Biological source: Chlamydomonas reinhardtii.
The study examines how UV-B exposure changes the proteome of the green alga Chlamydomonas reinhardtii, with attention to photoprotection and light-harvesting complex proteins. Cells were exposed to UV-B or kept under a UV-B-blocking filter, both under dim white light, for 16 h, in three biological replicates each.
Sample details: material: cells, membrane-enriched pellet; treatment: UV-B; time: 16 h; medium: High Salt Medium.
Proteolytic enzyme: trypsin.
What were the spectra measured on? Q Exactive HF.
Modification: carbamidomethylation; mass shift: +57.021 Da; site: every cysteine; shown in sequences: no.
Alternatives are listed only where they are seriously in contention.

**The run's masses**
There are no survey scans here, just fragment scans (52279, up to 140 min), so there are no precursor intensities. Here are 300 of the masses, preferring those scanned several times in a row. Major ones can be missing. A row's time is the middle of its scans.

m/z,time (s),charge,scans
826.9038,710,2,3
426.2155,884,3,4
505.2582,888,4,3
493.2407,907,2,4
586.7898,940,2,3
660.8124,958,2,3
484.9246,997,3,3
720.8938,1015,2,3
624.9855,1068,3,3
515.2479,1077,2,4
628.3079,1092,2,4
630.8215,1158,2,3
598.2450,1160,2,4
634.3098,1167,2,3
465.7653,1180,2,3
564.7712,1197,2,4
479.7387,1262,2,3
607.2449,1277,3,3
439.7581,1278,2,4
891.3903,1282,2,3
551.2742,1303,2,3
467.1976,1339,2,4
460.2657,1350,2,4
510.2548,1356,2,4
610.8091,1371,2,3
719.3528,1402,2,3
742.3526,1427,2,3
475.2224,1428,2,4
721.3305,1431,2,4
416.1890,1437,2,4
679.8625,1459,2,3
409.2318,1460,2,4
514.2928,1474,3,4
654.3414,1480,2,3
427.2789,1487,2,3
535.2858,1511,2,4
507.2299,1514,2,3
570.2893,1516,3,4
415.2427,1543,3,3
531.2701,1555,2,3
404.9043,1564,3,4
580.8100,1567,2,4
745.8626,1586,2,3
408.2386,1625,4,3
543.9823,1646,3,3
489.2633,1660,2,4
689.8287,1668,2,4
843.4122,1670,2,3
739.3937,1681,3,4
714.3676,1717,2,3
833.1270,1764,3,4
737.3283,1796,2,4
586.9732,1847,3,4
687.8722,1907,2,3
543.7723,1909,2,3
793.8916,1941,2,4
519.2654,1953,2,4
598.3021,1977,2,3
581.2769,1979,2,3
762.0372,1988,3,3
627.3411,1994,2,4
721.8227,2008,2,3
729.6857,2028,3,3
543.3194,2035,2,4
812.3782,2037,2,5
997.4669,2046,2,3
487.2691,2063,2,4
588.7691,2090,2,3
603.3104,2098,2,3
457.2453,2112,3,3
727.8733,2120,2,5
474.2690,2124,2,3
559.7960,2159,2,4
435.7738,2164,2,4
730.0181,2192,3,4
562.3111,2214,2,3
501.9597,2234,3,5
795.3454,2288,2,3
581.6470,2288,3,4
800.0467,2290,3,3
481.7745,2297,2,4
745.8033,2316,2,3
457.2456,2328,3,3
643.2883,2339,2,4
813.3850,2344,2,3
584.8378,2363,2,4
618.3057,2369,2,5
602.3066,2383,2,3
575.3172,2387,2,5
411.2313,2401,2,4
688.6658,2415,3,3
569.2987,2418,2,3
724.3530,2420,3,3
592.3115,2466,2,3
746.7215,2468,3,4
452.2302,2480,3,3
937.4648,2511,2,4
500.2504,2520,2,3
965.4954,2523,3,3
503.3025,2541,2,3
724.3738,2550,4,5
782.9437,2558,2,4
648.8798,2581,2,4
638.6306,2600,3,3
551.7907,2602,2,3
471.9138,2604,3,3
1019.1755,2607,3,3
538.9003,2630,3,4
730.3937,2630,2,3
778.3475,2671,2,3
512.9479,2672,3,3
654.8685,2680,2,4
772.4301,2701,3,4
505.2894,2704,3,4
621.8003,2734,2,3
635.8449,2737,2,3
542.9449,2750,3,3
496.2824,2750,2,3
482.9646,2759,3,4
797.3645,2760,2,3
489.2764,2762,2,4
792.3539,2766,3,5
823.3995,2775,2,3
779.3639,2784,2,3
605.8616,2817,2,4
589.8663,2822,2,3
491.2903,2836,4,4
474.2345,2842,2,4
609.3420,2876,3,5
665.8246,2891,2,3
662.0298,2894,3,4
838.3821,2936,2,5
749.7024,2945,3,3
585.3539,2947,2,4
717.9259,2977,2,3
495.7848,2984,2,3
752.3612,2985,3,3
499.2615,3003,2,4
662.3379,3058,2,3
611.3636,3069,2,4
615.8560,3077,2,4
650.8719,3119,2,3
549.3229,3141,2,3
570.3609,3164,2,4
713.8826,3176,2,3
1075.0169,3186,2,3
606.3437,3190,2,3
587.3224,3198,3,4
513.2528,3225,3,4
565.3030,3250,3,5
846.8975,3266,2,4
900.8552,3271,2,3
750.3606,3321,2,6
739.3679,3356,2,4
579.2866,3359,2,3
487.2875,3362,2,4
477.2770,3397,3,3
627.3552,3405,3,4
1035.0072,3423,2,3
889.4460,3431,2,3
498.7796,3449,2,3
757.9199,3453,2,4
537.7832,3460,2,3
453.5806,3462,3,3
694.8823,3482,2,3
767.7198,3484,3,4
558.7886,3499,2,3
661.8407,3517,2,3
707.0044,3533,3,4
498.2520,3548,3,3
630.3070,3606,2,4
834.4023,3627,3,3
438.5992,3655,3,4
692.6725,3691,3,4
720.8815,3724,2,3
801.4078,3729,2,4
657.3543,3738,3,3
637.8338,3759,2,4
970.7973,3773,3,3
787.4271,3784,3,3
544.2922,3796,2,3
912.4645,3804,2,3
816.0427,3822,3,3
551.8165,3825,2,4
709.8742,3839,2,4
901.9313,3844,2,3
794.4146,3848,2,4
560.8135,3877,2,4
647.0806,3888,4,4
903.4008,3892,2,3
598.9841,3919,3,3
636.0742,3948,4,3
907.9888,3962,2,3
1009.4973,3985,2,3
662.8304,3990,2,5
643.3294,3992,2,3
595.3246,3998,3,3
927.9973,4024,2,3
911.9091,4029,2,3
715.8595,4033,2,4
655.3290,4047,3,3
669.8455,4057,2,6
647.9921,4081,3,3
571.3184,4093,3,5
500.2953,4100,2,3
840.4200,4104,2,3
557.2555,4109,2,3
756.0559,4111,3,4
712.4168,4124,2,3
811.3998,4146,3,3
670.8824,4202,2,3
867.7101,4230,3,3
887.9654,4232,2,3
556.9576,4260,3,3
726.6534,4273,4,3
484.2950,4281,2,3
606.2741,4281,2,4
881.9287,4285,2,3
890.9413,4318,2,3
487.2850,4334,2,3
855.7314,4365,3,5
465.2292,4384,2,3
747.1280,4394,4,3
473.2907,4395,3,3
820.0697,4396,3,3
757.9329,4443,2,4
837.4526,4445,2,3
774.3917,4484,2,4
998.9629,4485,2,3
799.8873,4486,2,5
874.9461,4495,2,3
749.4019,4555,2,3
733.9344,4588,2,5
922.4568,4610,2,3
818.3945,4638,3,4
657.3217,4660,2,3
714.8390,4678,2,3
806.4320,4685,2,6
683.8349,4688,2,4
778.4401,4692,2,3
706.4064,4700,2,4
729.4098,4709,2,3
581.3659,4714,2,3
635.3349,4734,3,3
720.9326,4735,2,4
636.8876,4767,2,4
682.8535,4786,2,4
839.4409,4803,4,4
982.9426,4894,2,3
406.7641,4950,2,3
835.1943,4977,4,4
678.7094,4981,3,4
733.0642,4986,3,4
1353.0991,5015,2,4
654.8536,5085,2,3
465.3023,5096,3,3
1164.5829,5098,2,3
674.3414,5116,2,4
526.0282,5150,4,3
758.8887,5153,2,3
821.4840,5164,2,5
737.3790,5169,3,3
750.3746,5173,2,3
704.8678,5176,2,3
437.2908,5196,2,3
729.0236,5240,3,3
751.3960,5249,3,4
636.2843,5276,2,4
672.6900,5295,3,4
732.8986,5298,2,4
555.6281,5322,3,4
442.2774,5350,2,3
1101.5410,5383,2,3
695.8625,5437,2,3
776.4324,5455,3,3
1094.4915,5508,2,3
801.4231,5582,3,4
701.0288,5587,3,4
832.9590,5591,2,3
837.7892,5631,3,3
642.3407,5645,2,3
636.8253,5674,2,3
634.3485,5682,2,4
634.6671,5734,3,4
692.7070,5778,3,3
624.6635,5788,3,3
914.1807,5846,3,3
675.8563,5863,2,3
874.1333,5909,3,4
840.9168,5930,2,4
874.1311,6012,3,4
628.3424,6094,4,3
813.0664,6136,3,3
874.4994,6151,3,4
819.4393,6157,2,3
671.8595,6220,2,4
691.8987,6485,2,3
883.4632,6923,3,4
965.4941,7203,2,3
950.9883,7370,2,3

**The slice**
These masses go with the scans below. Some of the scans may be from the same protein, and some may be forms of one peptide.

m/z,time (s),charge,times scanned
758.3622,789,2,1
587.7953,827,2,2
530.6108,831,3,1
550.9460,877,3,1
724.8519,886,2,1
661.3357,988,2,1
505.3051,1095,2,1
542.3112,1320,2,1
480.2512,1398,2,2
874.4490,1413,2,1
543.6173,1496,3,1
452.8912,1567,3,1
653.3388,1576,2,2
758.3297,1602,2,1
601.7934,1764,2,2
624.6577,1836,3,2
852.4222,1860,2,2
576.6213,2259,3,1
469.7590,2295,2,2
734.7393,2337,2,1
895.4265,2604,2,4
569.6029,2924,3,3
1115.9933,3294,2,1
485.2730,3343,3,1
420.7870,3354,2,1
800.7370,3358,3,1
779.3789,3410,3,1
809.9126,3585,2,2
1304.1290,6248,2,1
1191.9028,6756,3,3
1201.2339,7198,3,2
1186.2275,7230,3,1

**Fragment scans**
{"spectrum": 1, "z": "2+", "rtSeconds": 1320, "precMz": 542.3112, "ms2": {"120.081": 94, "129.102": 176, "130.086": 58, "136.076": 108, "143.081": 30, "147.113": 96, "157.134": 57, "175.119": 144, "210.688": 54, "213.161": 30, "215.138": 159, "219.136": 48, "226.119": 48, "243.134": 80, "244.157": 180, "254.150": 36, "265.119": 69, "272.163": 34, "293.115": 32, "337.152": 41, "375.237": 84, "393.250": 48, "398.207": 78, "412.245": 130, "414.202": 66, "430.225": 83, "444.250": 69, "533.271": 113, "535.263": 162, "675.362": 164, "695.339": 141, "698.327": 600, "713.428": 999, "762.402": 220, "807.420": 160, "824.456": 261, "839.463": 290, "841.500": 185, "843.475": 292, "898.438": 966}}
Peak annotations: y1 (175.119), y3 (375.237), y6 (713.428), y7 (841.500), b2 (243.134), y7-17 (824.456), y7-18(2+) (412.245), a2 (215.138)
Peptide: LEQPQLLSR [0.60]; or something else [0.40]
Source protein: Cytochrome P450 (CHLRE_17g731750v5, A0A2K3CR11), if the peptide is right

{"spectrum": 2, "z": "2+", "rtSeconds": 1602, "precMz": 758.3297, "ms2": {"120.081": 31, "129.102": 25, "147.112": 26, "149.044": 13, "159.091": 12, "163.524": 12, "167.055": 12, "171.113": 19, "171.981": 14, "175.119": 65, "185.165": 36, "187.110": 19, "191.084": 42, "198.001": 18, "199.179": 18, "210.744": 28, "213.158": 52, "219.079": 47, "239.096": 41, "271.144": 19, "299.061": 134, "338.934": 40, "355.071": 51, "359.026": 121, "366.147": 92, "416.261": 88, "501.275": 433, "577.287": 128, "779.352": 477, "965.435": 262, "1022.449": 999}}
Peak annotations: y1 (175.119), y5 (577.287), y7 (779.352), y8 (965.435), y9 (1022.449), b2 (219.079), b3 (366.147), a2 (191.084), imm. F (120.081), imm. W (159.091)
Peptide: M(ox)AFQGWSDSEVSR [0.99]
Source protein: Quinolinate synthase, chloroplastic (CHLRE_06g251450v5, A0A2K3DLZ0)

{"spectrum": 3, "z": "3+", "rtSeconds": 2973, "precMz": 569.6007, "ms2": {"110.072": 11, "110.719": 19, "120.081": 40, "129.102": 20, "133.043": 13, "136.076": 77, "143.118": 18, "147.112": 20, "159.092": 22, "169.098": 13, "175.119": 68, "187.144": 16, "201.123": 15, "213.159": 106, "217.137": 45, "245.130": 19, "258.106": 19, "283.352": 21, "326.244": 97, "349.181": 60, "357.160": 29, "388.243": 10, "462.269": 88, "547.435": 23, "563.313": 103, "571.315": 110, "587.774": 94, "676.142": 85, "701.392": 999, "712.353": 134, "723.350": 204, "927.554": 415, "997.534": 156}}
Peak annotations: y1 (175.119), y3 (349.181), y4 (462.269), y5 (563.313), y6 (723.350), b2 (245.130), a2 (217.137), EGA internal (258.106), imm. F (120.081), imm. C(cam) (133.043), imm. Y (136.076)
Peptide: MIFEGATAYCTLSSR [0.90]
Source protein: Elongation factor 3 (CHLRE_04g222700v5, A8ISZ1)

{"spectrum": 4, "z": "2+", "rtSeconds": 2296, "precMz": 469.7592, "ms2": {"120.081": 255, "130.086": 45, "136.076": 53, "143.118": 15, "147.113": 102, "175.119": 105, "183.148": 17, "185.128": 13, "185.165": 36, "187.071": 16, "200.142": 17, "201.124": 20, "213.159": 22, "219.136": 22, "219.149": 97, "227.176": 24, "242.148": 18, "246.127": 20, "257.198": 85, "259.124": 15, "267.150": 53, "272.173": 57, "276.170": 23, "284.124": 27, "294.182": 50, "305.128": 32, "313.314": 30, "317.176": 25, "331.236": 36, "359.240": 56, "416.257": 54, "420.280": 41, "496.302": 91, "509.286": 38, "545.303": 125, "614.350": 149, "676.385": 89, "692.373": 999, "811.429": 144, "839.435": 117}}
Peak annotations: y1 (175.119), y3 (416.257), y4 (545.303), y5 (692.373), y6 (839.435), a2 (219.149), QL internal (242.148), imm. F (120.081)
Peptide: VFFEQLR [0.98]
Source protein: Conserved oligomeric Golgi complex subunit 6 (CHLRE_13g587750v5, A0A2K3D0V0)

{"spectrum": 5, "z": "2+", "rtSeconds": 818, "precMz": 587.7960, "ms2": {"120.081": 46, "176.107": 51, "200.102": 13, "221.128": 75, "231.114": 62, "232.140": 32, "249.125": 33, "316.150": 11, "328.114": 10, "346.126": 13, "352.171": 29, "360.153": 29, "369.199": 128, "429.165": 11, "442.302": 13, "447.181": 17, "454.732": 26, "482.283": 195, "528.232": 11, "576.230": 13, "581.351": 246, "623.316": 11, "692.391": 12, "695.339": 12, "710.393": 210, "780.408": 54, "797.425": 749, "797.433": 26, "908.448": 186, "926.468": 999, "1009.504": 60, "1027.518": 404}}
Peak annotations: y2 (232.140), y3 (369.199), y4 (482.283), y5 (581.351), y6 (710.393), y7 (797.425), y8 (926.468), y9 (1027.518), b2 (249.125), y3-17 (352.171), y8-18(2+) (454.732), y9-18 (1009.504), b2-18 (231.114), b3-18 (360.153), b5-18 (576.230), a2 (221.128), SEV internal (316.150), ESE-18 internal (328.114), ESE internal (346.126), imm. F (120.081)
Peptide: FTESEVIHGR [0.99]
Source protein: Chlorophyll a-b binding protein, chloroplastic (Lhca1, Q05093)

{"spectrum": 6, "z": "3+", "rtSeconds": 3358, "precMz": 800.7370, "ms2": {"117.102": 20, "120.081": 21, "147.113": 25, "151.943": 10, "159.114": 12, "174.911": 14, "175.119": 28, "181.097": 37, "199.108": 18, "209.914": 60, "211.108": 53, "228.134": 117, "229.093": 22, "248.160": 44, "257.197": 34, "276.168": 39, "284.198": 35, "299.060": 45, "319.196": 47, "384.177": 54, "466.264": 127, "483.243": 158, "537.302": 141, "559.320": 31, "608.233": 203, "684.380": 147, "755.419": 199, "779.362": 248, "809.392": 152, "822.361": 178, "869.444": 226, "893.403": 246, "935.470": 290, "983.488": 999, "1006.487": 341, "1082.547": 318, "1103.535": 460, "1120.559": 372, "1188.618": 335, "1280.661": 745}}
Peak annotations: y1 (147.113), y2 (248.160), y3 (319.196), y4 (466.264), y5 (537.302), y6 (684.380), y7 (755.419), y8 (869.444), y9 (983.488), y10 (1082.547), y12 (1280.661), b2 (228.134), b7 (822.361), b8 (935.470), b9 (1006.487), b10 (1120.559), y9-18(2+) (483.243), b2-17 (211.108), PT-18 internal (181.097), PT internal (199.108), NN internal (229.093), imm. F (120.081)
Peptide: VQNLDDHLANPTVNNAFAFATK [0.99]
Source protein: Chlorophyll a-b binding protein of LHCII type I, chloroplastic (cabII-1, P14273)

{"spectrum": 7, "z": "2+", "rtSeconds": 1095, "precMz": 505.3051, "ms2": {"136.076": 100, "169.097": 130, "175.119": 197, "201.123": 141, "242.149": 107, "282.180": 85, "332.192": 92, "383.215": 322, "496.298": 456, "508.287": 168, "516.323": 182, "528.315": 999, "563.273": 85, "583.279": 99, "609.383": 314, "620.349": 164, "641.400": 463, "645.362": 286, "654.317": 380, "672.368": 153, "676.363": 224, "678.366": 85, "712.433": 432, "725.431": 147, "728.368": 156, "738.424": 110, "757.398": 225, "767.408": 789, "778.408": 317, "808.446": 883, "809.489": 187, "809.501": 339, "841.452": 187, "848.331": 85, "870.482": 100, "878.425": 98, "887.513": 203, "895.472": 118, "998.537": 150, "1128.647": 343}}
Peak annotations: y4 (332.192), y6 (528.315), y7 (641.400), y8 (712.433), y9 (809.489), b2 (201.123), p-18(2+) (496.298), PAL internal (282.180)
Peptide: VTPALPVAGGK [0.99]
Source protein: starch synthase (CHLRE_06g282000v5, A0A2K3DPQ2)

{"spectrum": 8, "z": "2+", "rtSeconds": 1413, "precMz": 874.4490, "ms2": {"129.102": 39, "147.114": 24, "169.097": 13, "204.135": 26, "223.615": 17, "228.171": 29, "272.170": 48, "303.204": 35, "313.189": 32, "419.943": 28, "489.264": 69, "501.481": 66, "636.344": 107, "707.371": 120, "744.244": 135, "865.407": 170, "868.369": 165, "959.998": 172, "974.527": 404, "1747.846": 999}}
Peak annotations: y1 (147.114), y2 (204.135), y3 (303.204), y5 (489.264), y6 (636.344), y7 (707.371), y10 (974.527), y1-18 (129.102)
Peptide: ESVKSENPGIAFGEVGK [0.90]
Source protein: Uncharacterized protein (CHLRE_06g261450v5, A8HXE1)

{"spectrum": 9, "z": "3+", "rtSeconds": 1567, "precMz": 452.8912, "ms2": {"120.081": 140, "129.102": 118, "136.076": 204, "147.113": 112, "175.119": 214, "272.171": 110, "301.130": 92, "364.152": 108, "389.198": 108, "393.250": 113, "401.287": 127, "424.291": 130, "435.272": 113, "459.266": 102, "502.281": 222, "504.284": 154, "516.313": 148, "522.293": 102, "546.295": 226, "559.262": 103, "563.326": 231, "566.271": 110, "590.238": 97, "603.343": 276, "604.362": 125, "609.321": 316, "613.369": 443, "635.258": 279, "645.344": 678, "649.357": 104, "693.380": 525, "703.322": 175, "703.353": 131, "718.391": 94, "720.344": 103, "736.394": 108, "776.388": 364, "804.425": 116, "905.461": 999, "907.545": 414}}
Peak annotations: y1 (147.113), y3 (393.250), y4 (522.293), y5 (609.321), b5 (635.258), y1-18 (129.102), y4-18 (504.284), imm. F (120.081), imm. Y (136.076)
Peptide: YYHGNLSEFVK [0.99]
Source protein: Elongation factor EF-3 (CHLRE_14g615950v5, A0A2K3CXL2)

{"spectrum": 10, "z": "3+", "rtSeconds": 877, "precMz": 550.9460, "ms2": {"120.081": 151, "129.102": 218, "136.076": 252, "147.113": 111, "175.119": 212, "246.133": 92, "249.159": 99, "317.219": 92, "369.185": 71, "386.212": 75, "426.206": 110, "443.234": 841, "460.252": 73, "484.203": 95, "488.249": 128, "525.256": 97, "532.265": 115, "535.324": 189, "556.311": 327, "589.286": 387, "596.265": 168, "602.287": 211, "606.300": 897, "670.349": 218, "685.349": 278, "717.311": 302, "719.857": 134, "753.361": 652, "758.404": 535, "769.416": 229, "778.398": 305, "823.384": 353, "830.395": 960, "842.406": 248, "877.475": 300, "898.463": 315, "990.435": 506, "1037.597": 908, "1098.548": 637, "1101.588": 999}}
Peak annotations: y1 (175.119), y3 (386.212), y4 (443.234), y5 (606.300), y6 (753.361), b8 (670.349), b9 (769.416), b10 (898.463), y3-17 (369.185), y4-17 (426.206), imm. F (120.081), imm. Y (136.076)
Peptide: AAAPKSSGVEFYGPNR [0.90]
Source protein: Chlorophyll a-b binding protein of LHCII type I, chloroplastic (cabII-1, P14273)

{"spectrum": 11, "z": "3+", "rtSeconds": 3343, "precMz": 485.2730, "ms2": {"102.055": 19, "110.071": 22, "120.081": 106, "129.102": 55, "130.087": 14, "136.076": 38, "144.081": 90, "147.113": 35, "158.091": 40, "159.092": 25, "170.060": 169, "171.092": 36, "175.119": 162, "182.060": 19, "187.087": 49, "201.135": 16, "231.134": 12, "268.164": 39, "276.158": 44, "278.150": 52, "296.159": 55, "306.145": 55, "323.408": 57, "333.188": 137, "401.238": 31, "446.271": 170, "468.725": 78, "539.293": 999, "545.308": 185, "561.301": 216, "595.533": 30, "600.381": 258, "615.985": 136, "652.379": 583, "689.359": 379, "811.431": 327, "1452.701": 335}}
Peak annotations: y1 (175.119), y3 (333.188), y4 (446.271), y5 (561.301), y6 (689.359), b5 (539.293), b6 (652.379), y1-17 (158.091), LGP internal (268.164)
Peptide: RLGPDLLQDIASR [0.90]
Source protein: Quinolinate synthase, chloroplastic (CHLRE_06g251450v5, A0A2K3DLZ0)

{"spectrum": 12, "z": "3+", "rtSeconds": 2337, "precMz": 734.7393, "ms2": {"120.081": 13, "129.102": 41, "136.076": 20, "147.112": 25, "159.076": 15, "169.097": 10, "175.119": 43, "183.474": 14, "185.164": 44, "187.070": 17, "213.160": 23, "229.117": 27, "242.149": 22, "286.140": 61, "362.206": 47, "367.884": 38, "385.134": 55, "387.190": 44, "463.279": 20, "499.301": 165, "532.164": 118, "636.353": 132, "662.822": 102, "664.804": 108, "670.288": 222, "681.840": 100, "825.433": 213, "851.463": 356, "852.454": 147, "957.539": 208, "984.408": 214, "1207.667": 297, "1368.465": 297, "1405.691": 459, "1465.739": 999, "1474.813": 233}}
Peak annotations: y1 (175.119), y4 (499.301), y5 (636.353), y10 (1207.667), y13 (1474.813), b2 (213.160), b8 (825.433), b16(2+) (852.454), a2 (185.164), GEV internal (286.140)
Peptide: VLTGEVEPVAGTVWKHPNLR [0.90]
Source protein: Elongation factor 3 (CHLRE_04g222700v5, A8ISZ1)

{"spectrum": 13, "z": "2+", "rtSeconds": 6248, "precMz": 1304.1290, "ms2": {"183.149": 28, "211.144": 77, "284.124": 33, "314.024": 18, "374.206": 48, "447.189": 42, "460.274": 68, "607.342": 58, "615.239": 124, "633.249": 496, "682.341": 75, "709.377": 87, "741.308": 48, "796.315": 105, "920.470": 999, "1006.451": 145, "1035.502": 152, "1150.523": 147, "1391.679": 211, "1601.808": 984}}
Peak annotations: y4 (460.274), y5 (607.342), y8 (920.470), y9 (1035.502), y10 (1150.523), y13 (1391.679), y15 (1601.808), b2 (211.144), b3 (374.206), b9 (1006.451), a2 (183.149), PGE internal (284.124), YPGE internal (447.189), PGESFD internal (633.249)
Peptide: PLYPGESFDPLGLADDPDTFAELK [0.90]
Source protein: Chlorophyll a-b binding protein of LHCII type I, chloroplastic (cabII-1, P14273)

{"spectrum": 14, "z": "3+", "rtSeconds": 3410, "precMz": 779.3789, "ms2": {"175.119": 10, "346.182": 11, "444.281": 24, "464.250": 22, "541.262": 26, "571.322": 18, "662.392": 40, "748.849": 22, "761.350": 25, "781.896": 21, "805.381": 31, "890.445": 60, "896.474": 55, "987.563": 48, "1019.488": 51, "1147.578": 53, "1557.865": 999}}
Peak annotations: y1 (175.119), y3 (346.182), y8 (890.445), y9 (1019.488), y10 (1147.578), b5 (541.262)
Peptide: (pyro)-QSVKDVATETM(ox)KEACTLVGNR [0.90]
Source protein: Elongation factor 3 (CHLRE_04g222700v5, A8ISZ1)

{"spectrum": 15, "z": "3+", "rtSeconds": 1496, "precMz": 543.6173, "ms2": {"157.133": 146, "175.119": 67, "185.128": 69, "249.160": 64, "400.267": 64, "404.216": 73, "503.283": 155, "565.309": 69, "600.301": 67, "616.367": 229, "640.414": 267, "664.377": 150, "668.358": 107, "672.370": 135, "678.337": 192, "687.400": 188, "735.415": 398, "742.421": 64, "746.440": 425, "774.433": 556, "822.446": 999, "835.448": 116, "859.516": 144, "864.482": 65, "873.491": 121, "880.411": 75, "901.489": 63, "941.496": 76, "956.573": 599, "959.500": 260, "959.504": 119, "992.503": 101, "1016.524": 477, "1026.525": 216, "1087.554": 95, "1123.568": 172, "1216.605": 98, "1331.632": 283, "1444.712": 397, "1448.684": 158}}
Peak annotations: y1 (175.119), y4 (565.309), y5 (664.377), y6 (735.415), y7 (822.446), y8 (959.504), y9 (1016.524), y10 (1087.554), y11 (1216.605), y12 (1331.632), y13 (1444.712), b2 (185.128), y8-18 (941.496), a2 (157.133)
Peptide: AILDEAGHSAVQVYR [0.99]
Source protein: Quinolinate synthase, chloroplastic (CHLRE_06g251450v5, A0A2K3DLZ0)

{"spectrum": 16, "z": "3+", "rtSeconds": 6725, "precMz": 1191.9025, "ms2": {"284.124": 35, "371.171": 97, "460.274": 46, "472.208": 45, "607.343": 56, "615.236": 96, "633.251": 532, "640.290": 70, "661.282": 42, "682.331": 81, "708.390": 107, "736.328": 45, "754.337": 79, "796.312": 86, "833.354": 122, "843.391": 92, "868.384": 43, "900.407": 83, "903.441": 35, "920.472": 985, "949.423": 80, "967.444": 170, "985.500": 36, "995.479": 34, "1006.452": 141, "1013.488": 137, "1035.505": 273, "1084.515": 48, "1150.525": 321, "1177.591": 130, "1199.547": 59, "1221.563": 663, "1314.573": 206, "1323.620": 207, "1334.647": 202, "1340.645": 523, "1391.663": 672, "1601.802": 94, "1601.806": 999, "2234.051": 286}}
Relative to scan 13, the neutral mass is about 966.44 Da heavier. The peaks in common include that scan's y4, y5, y8, y9, y10, y13 and y15. Moved by the same mass: that scan's b2 to 1177.591 (b13 here), b3 to 1340.645 (b14 here).
Peak annotations: y4 (460.274), y5 (607.343), y6 (708.390), y8 (920.472), y9 (1035.505), y10 (1150.525), y11 (1221.563), y12 (1334.647), y13 (1391.663), y15 (1601.806), y21 (2234.051), b11 (967.444), b13 (1177.591), b14 (1340.645), y8-17 (903.441), b11-18 (949.423), b14-17 (1323.620), PGE internal (284.124), PGESFD internal (633.251), PDTFAE internal (661.282)
Peptide: VNGGPAGEGLDPLYPGESFDPLGLADDPDTFAELK [0.90]
Source protein: Chlorophyll a-b binding protein of LHCII type I, chloroplastic (cabII-1, P14273)

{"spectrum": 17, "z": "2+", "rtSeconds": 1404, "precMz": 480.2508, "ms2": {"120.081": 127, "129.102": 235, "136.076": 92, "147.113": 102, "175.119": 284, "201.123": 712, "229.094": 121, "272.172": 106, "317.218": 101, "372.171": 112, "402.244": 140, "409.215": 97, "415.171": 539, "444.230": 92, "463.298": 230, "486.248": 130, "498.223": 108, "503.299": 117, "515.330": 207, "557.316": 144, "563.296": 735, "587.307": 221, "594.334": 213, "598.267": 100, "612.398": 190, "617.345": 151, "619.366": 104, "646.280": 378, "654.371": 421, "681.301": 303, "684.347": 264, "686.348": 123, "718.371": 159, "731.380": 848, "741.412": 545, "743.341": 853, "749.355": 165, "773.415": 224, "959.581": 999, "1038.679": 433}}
Peak annotations: y1 (147.113), y3 (317.218), y4 (503.299), y5 (617.345), y6 (731.380), y1-18 (129.102), a2 (201.123)
Peptide: DINNWVAK [0.98]
Source protein: Uncharacterized protein (CHLRE_05g243800v5, A8I5A0)

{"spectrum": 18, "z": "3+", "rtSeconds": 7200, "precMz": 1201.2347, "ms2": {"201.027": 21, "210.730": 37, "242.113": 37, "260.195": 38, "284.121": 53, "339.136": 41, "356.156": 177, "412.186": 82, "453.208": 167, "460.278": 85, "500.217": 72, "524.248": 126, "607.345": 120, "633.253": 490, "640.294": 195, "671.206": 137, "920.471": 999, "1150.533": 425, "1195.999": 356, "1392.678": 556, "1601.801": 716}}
Peak annotations: y2 (260.195), y4 (460.278), y5 (607.345), y8 (920.471), y10 (1150.533), y15 (1601.801), b2 (242.113), b4 (356.156), b5 (453.208), b6 (524.248), PGE internal (284.121), PAGEG internal (412.186), PGESFD internal (633.253)
Peptide: (fo)-VNGGPAGEGLDPLYPGESFDPLGLADDPDTFAELK [0.40]; or something else [0.60]
Source protein: Chlorophyll a-b binding protein of LHCII type I, chloroplastic (cabII-1, P14273), if the peptide is right

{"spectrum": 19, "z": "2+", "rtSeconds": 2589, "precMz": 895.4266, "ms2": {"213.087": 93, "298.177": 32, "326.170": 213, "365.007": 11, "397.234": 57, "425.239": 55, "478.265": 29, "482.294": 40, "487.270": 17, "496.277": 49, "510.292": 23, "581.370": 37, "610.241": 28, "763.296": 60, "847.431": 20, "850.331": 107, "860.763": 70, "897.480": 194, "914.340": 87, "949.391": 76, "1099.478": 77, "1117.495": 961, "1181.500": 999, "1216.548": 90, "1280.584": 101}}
Peak annotations: y5 (610.241), y8 (914.340), y11 (1181.500), y12 (1280.584), b5 (510.292), y11-64 (1117.495), LPD internal (326.170), PDIV internal (425.239)
Peptide: ALPDIVPAVSGCM(ox)NDSK [0.90]
Source protein: Elongation factor 3 (CHLRE_04g222700v5, A8ISZ1)

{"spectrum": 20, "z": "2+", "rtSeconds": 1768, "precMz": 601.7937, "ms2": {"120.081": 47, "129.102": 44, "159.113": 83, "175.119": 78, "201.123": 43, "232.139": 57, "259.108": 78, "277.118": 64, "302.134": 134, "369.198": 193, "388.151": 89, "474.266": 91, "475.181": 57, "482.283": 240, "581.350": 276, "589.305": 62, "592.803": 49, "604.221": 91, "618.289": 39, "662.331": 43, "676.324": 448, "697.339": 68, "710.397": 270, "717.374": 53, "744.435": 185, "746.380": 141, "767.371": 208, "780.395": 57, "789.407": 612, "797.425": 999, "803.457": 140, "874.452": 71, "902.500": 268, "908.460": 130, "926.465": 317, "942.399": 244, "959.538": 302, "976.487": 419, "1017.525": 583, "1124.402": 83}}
Against scan 5, this peptide measures about 28.00 Da heavier. Recurring here: scan 5's y2, y3, y4, y5, y6, y7 and y8. Shifted by that mass: that scan's b2 to 277.118.
Peak annotations: y1 (175.119), y2 (232.139), y3 (369.198), y4 (482.283), y5 (581.350), y6 (710.397), y7 (797.425), y8 (926.465), b2 (277.118), y7-17 (780.395), y8-18 (908.460), b2-18 (259.108), b3-18 (388.151), b4-18 (475.181), b5-18 (604.221), imm. F (120.081)
Peptide: (fo)-FTESEVIHGR [0.85]; or something else [0.15]
Source protein: Chlorophyll a-b binding protein, chloroplastic (Lhca1, Q05093)

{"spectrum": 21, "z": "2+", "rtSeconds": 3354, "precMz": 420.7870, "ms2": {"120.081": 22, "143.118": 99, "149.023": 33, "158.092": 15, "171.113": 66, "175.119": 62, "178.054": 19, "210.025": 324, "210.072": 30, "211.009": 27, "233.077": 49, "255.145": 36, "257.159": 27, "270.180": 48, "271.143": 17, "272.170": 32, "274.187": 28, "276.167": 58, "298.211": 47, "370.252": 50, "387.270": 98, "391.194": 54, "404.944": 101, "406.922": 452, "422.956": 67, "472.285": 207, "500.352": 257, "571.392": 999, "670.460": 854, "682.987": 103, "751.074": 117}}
Peak annotations: y1 (175.119), y2 (274.187), y3 (387.270), y4 (500.352), y5 (571.392), y6 (670.460), b2 (171.113), b3 (270.180), y1-17 (158.092), y2-17 (257.159), a2 (143.118), ALL internal (298.211)
Peptide: GLVALLVR [0.55]; or AVVALLVR [0.40]
The evidence is split between these peptides.
Source protein: Quinolinate synthase, chloroplastic (CHLRE_06g251450v5, A0A2K3DLZ0), if the peptide is right

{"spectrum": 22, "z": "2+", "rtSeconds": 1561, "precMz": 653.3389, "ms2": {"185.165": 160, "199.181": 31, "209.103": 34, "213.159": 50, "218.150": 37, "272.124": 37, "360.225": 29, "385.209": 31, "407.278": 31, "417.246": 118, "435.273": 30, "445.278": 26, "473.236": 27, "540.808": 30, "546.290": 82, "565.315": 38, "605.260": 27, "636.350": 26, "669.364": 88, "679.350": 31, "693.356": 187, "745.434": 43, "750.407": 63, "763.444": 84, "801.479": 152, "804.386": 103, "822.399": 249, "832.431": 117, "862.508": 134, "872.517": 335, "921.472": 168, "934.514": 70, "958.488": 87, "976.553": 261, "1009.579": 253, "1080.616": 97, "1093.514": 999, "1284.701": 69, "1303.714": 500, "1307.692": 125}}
Peak annotations: y2 (218.150), y4 (360.225), y5 (417.246), y6 (546.290), y7 (693.356), y8 (822.399), y9 (921.472), y11 (1093.514), b2 (213.159), b4 (385.209), y8-18 (804.386), a2 (185.165), VGD internal (272.124)
Peptide: LVGDVEFEGAAAK [0.99]
Source protein: Uncharacterized protein (CHLRE_03g182450v5, A8JH65)
Likely interfering peptide: LIAHAGSLVNLAK/2 at m/z 653.90, with b4 (435.273), y4 (445.278), b8 (763.444), y8 (801.479), y9 (872.517), b10 (976.553), y10 (1009.579), y11 (1080.616)

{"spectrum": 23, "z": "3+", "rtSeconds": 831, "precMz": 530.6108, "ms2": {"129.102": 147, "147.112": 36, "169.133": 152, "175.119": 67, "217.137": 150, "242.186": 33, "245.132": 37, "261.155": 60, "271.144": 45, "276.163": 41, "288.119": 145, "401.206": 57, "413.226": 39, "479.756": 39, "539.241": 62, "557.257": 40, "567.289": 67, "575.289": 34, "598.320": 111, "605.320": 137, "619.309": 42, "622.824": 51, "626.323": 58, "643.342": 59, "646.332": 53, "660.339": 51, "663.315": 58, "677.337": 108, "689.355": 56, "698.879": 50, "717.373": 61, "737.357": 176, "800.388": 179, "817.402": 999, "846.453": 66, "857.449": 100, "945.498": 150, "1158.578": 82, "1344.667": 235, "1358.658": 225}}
Peak annotations: y1 (147.112), y2 (261.155), y6 (605.320), y8 (817.402), y9 (945.498), y12(2+) (622.824), b2 (245.132), y1-18 (129.102), a2 (217.137), LK internal (242.186), TGE internal (288.119), PDSGTV internal (557.257)
Peptide: LMTGELKPDSGTVNK [0.99]
Source protein: Elongation factor EF-3 (CHLRE_14g615950v5, A0A2K3CXL2)

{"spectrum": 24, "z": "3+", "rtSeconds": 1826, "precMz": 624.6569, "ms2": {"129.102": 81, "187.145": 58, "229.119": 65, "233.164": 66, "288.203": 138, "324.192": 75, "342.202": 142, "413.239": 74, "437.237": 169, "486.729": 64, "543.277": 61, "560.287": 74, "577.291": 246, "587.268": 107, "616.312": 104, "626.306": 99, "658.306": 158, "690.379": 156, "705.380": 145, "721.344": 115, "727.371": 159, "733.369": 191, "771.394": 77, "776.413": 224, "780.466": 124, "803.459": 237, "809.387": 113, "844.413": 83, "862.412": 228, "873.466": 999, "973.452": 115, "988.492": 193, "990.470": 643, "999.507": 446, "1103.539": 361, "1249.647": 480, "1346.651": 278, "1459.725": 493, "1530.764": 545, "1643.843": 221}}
Peak annotations: y6 (705.380), y7 (776.413), y8 (873.466), y8(2+) (437.237), y9 (988.492), y11(2+) (616.312), y12 (1346.651), y13 (1459.725), y14 (1530.764), y15 (1643.843), b2 (229.119), b3 (342.202), b4 (413.239), b9 (999.507), y1-18 (129.102), b3-18 (324.192)
Peptide: (fo)-VTLALDKDDPAKEDSVK [0.80]; or VT(fo)LALDKDDPAKEDSVK [0.05]; or something else [0.15]
Localization is not certain.
Source protein: Uncharacterized protein (CHLRE_05g243800v5, A8I5A0)

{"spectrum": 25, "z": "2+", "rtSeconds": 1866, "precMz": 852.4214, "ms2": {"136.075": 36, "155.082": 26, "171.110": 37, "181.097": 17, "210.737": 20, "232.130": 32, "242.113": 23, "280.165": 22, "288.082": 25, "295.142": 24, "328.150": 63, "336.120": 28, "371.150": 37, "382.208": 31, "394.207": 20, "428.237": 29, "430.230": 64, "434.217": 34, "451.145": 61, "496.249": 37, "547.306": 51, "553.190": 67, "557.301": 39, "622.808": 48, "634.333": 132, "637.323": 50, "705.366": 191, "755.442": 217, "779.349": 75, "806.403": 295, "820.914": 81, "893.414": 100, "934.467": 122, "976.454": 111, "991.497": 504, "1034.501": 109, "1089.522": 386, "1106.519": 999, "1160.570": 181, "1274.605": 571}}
Peak annotations: y2 (232.130), y4 (430.230), b2 (155.082), b4 (382.208), b5 (496.249), b9 (976.454), b10 (1089.522), b11 (1160.570), b12 (1274.605)
Peptide: GPVQNLDDHLANPTVN [0.99]
Source protein: Chlorophyll a-b binding protein of LHCII type I, chloroplastic (cabII-1, P14273)

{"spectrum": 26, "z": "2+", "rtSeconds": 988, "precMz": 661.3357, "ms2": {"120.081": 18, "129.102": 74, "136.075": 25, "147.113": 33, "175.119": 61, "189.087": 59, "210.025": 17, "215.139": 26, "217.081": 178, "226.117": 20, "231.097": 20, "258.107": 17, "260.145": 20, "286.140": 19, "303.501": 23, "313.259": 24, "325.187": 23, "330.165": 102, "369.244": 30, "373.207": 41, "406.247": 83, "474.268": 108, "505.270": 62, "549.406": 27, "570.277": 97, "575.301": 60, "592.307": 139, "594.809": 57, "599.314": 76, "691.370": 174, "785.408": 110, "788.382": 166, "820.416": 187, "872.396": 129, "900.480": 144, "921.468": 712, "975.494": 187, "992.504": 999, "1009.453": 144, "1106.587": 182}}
Peak annotations: y1 (147.113), y3 (406.247), y5 (592.307), y7 (820.416), y8 (921.468), y9 (992.504), b2 (217.081), b3 (330.165), y1-18 (129.102), a2 (189.087), TE internal (231.097), VAD internal (286.140)
Peptide: SEIATEVADMKK [0.99]
Source protein: Uncharacterized protein (CHLRE_03g182450v5, A8JH65)

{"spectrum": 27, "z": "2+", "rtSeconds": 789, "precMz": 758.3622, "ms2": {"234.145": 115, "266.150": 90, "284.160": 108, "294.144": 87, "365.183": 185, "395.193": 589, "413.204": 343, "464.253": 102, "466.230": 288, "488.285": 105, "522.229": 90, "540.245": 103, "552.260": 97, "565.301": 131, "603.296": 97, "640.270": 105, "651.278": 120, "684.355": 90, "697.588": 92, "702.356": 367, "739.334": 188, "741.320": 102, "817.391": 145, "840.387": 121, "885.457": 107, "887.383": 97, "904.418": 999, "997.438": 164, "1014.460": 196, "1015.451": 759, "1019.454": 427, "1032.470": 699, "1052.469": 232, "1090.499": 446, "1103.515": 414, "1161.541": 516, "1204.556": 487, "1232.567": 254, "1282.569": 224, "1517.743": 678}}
Peak annotations: y6 (488.285), y11 (1019.454), y12 (1090.499), y13 (1161.541), y14 (1232.567), b3 (284.160), b3-18 (266.150)
Peptide: SPVAAASEEADAGAAAK [0.90]
Source protein: Uncharacterized protein (CHLRE_05g238364v5, A0A2K3DT10)

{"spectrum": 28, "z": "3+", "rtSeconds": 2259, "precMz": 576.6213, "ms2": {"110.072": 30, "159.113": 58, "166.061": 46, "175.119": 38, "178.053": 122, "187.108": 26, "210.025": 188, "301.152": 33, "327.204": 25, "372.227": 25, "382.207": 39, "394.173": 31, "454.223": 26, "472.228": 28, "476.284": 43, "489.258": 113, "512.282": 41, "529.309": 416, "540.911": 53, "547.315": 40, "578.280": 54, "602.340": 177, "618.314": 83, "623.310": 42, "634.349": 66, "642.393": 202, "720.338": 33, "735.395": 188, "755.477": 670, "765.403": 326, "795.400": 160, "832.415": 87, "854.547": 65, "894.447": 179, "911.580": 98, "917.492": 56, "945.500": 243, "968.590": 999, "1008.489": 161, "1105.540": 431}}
Peak annotations: y1 (175.119), y3 (489.258), y4 (602.340), y5 (765.403), y6 (894.447), y7 (1008.489), y8 (1105.540), b1 (166.061), b3 (394.173), b5 (623.310), y3-17 (472.228), KTP internal (327.204), imm. H (110.072)
Peptide: (fo)-HLDKTPNEYIQWR [0.90]
Source protein: Elongation factor 3 (CHLRE_04g222700v5, A8ISZ1)

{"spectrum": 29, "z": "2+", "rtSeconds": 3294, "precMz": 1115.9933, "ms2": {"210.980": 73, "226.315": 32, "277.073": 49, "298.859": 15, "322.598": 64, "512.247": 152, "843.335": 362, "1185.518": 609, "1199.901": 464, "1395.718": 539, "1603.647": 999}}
Peak annotations: y4 (512.247), y7 (843.335), y11 (1185.518)
Peptide: LAESDIGCSLAEAAESDSYSR [0.60]; or something else [0.40]
Source protein: Quinolinate synthase, chloroplastic (CHLRE_06g251450v5, A0A2K3DLZ0), if the peptide is right

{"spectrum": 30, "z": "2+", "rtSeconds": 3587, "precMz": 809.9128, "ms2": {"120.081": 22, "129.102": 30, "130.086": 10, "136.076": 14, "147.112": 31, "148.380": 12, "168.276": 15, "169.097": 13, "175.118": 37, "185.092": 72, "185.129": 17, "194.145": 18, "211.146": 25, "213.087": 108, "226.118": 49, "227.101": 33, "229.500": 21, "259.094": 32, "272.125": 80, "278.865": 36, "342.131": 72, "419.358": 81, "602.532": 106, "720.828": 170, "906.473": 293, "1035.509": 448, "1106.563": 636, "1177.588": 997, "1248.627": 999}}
Peak annotations: y1 (175.118), y9 (906.473), y10 (1035.509), y11 (1106.563), y12 (1177.588), y13 (1248.627), b3 (272.125), AL internal (185.129), imm. F (120.081)
Peptide: EAAVAAAESAFALAGNR [0.90]
Source protein: Elongation factor EF-3 (CHLRE_14g615950v5, A0A2K3CXL2)

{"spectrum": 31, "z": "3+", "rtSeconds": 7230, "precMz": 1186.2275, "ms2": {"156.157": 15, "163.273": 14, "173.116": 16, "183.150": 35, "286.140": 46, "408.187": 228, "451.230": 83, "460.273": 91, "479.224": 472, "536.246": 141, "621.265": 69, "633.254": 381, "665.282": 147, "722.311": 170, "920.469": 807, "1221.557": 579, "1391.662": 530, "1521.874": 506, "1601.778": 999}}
Peak annotations: y4 (460.273), y8 (920.469), y11 (1221.557), y13 (1391.662), y15 (1601.778), b5 (408.187), b6 (479.224), b7 (536.246), b8 (665.282), b9 (722.311), a6 (451.230), GLD internal (286.140)
Peptide: VN(-nh3)GGPAGEGLDPLYPGESFDPLGLADDPDTFAELK [0.35]; or something else [0.65]
Source protein: Chlorophyll a-b binding protein of LHCII type I, chloroplastic (cabII-1, P14273), if the peptide is right

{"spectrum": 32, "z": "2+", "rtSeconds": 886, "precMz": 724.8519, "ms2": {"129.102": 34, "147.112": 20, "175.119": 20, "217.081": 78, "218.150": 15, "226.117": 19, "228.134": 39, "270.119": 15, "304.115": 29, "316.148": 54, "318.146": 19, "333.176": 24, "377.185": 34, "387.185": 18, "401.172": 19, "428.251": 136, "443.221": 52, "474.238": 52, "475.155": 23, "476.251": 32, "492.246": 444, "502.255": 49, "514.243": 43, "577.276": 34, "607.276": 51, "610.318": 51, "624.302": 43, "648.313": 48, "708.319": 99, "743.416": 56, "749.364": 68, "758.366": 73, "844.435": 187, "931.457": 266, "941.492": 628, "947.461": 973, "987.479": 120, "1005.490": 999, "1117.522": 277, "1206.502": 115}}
Peak annotations: y1 (147.112), y4 (492.246), y5 (607.276), y6 (708.319), y9 (1005.490), b2 (217.081), b3 (316.148), y1-18 (129.102), y3-18 (377.185), y4-64 (428.251), y4-18 (474.238), y8-64 (844.435), y9-64 (941.492), y9-18 (987.479)
Peptide: TDVQPSLTDPM(ox)TK [0.99]
Source protein: Hydroxyproline-rich cell wall protein (CHLRE_16g693600v5, A0A2K3CSD7)

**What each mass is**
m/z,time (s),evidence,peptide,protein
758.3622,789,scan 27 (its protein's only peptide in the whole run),SPVAAASEEADAGAAAK,Uncharacterized protein (A0A2K3DT10) (rests on one peptide)
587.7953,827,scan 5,FTESEVIHGR,Lhca1
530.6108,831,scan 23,LMTGELKPDSGTVNK,Elongation factor EF-3 (A0A2K3CXL2)
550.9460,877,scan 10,AAAPKSSGVEFYGPNR,cabII-1
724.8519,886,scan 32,TDVQPSLTDPM(ox)TK,Hydroxyproline-rich cell wall protein (A0A2K3CSD7)
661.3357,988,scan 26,SEIATEVADMKK,Uncharacterized protein (A8JH65)
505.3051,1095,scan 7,VTPALPVAGGK,starch synthase (A0A2K3DPQ2)
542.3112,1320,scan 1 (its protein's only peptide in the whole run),LEQPQLLSR (uncertain),"Cytochrome P450 (A0A2K3CR11), if the peptide is right (rests on one peptide)"
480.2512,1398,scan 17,DINNWVAK,Uncharacterized protein (A8I5A0)
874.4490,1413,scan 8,ESVKSENPGIAFGEVGK,Uncharacterized protein (A8HXE1)
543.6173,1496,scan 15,AILDEAGHSAVQVYR,"Quinolinate synthase, chloroplastic (A0A2K3DLZ0)"
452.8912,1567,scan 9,YYHGNLSEFVK,Elongation factor EF-3 (A0A2K3CXL2)
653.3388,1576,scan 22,LVGDVEFEGAAAK,Uncharacterized protein (A8JH65)
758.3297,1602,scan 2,M(ox)AFQGWSDSEVSR,"Quinolinate synthase, chloroplastic (A0A2K3DLZ0)"
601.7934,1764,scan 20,(fo)-FTESEVIHGR,Lhca1
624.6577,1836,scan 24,(fo)-VTLALDKDDPAKEDSVK (site uncertain),Uncharacterized protein (A8I5A0)
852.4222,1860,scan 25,GPVQNLDDHLANPTVN,cabII-1
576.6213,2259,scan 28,(fo)-HLDKTPNEYIQWR,Elongation factor 3 (A8ISZ1)
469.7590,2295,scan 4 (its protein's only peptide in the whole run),VFFEQLR,Conserved oligomeric Golgi complex subunit 6 (A0A2K3D0V0) (rests on one peptide)
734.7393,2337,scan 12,VLTGEVEPVAGTVWKHPNLR,Elongation factor 3 (A8ISZ1)
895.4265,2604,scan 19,ALPDIVPAVSGCM(ox)NDSK,Elongation factor 3 (A8ISZ1)
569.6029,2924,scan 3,MIFEGATAYCTLSSR,Elongation factor 3 (A8ISZ1)
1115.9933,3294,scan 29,LAESDIGCSLAEAAESDSYSR (uncertain),"Quinolinate synthase, chloroplastic (A0A2K3DLZ0), if the peptide is right"
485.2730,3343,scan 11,RLGPDLLQDIASR,"Quinolinate synthase, chloroplastic (A0A2K3DLZ0)"
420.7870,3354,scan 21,GLVALLVR (uncertain),"Quinolinate synthase, chloroplastic (A0A2K3DLZ0), if the peptide is right"
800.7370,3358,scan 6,VQNLDDHLANPTVNNAFAFATK,cabII-1
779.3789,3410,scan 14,(pyro)-QSVKDVATETM(ox)KEACTLVGNR,Elongation factor 3 (A8ISZ1)
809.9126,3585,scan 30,EAAVAAAESAFALAGNR,Elongation factor EF-3 (A0A2K3CXL2)
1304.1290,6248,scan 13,PLYPGESFDPLGLADDPDTFAELK,cabII-1
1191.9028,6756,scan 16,VNGGPAGEGLDPLYPGESFDPLGLADDPDTFAELK,cabII-1
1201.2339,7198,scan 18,(fo)-VNGGPAGEGLDPLYPGESFDPLGLADDPDTFAELK (only a guess),"cabII-1, if the peptide is right"
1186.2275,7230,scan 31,VN(-nh3)GGPAGEGLDPLYPGESFDPLGLADDPDTFAELK (only a guess),"cabII-1, if the peptide is right"

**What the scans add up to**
- Scans 2, 11 and 15: 3 peptides of Quinolinate synthase, chloroplastic (CHLRE_06g251450v5, A0A2K3DLZ0). These scans cover residues 151-163, 342-356 and 715-727 of its 731 residues. Scans 21 and 29 may belong here too.
- Scans 3, 12, 14, 19 and 28: 5 peptides of Elongation factor 3 (CHLRE_04g222700v5, A8ISZ1). These scans cover residues 179-216, 703-717, 734-753 and 768-780 of its 1053 residues.
- Scans 6, 10, 13, 16 and 25: 5 peptides of Chlorophyll a-b binding protein of LHCII type I, chloroplastic (cabII-1, P14273). These scans cover residues 26-41, 164-198 and 225-248 of its 253 residues. Scans 18 and 31 may belong here too.
- Scans 9, 23 and 30: 3 peptides of Elongation factor EF-3 (CHLRE_14g615950v5, A0A2K3CXL2). These scans cover residues 267-283, 716-726 and 809-823 of its 1073 residues.
- Scans 17 and 24: 2 peptides of Uncharacterized protein (CHLRE_05g243800v5, A8I5A0). These scans cover residues 91-107 and 112-119 of its 178 residues.
- Scans 22 and 26: 2 peptides of Uncharacterized protein (CHLRE_03g182450v5, A8JH65). These scans cover residues 59-70 and 290-302 of its 340 residues.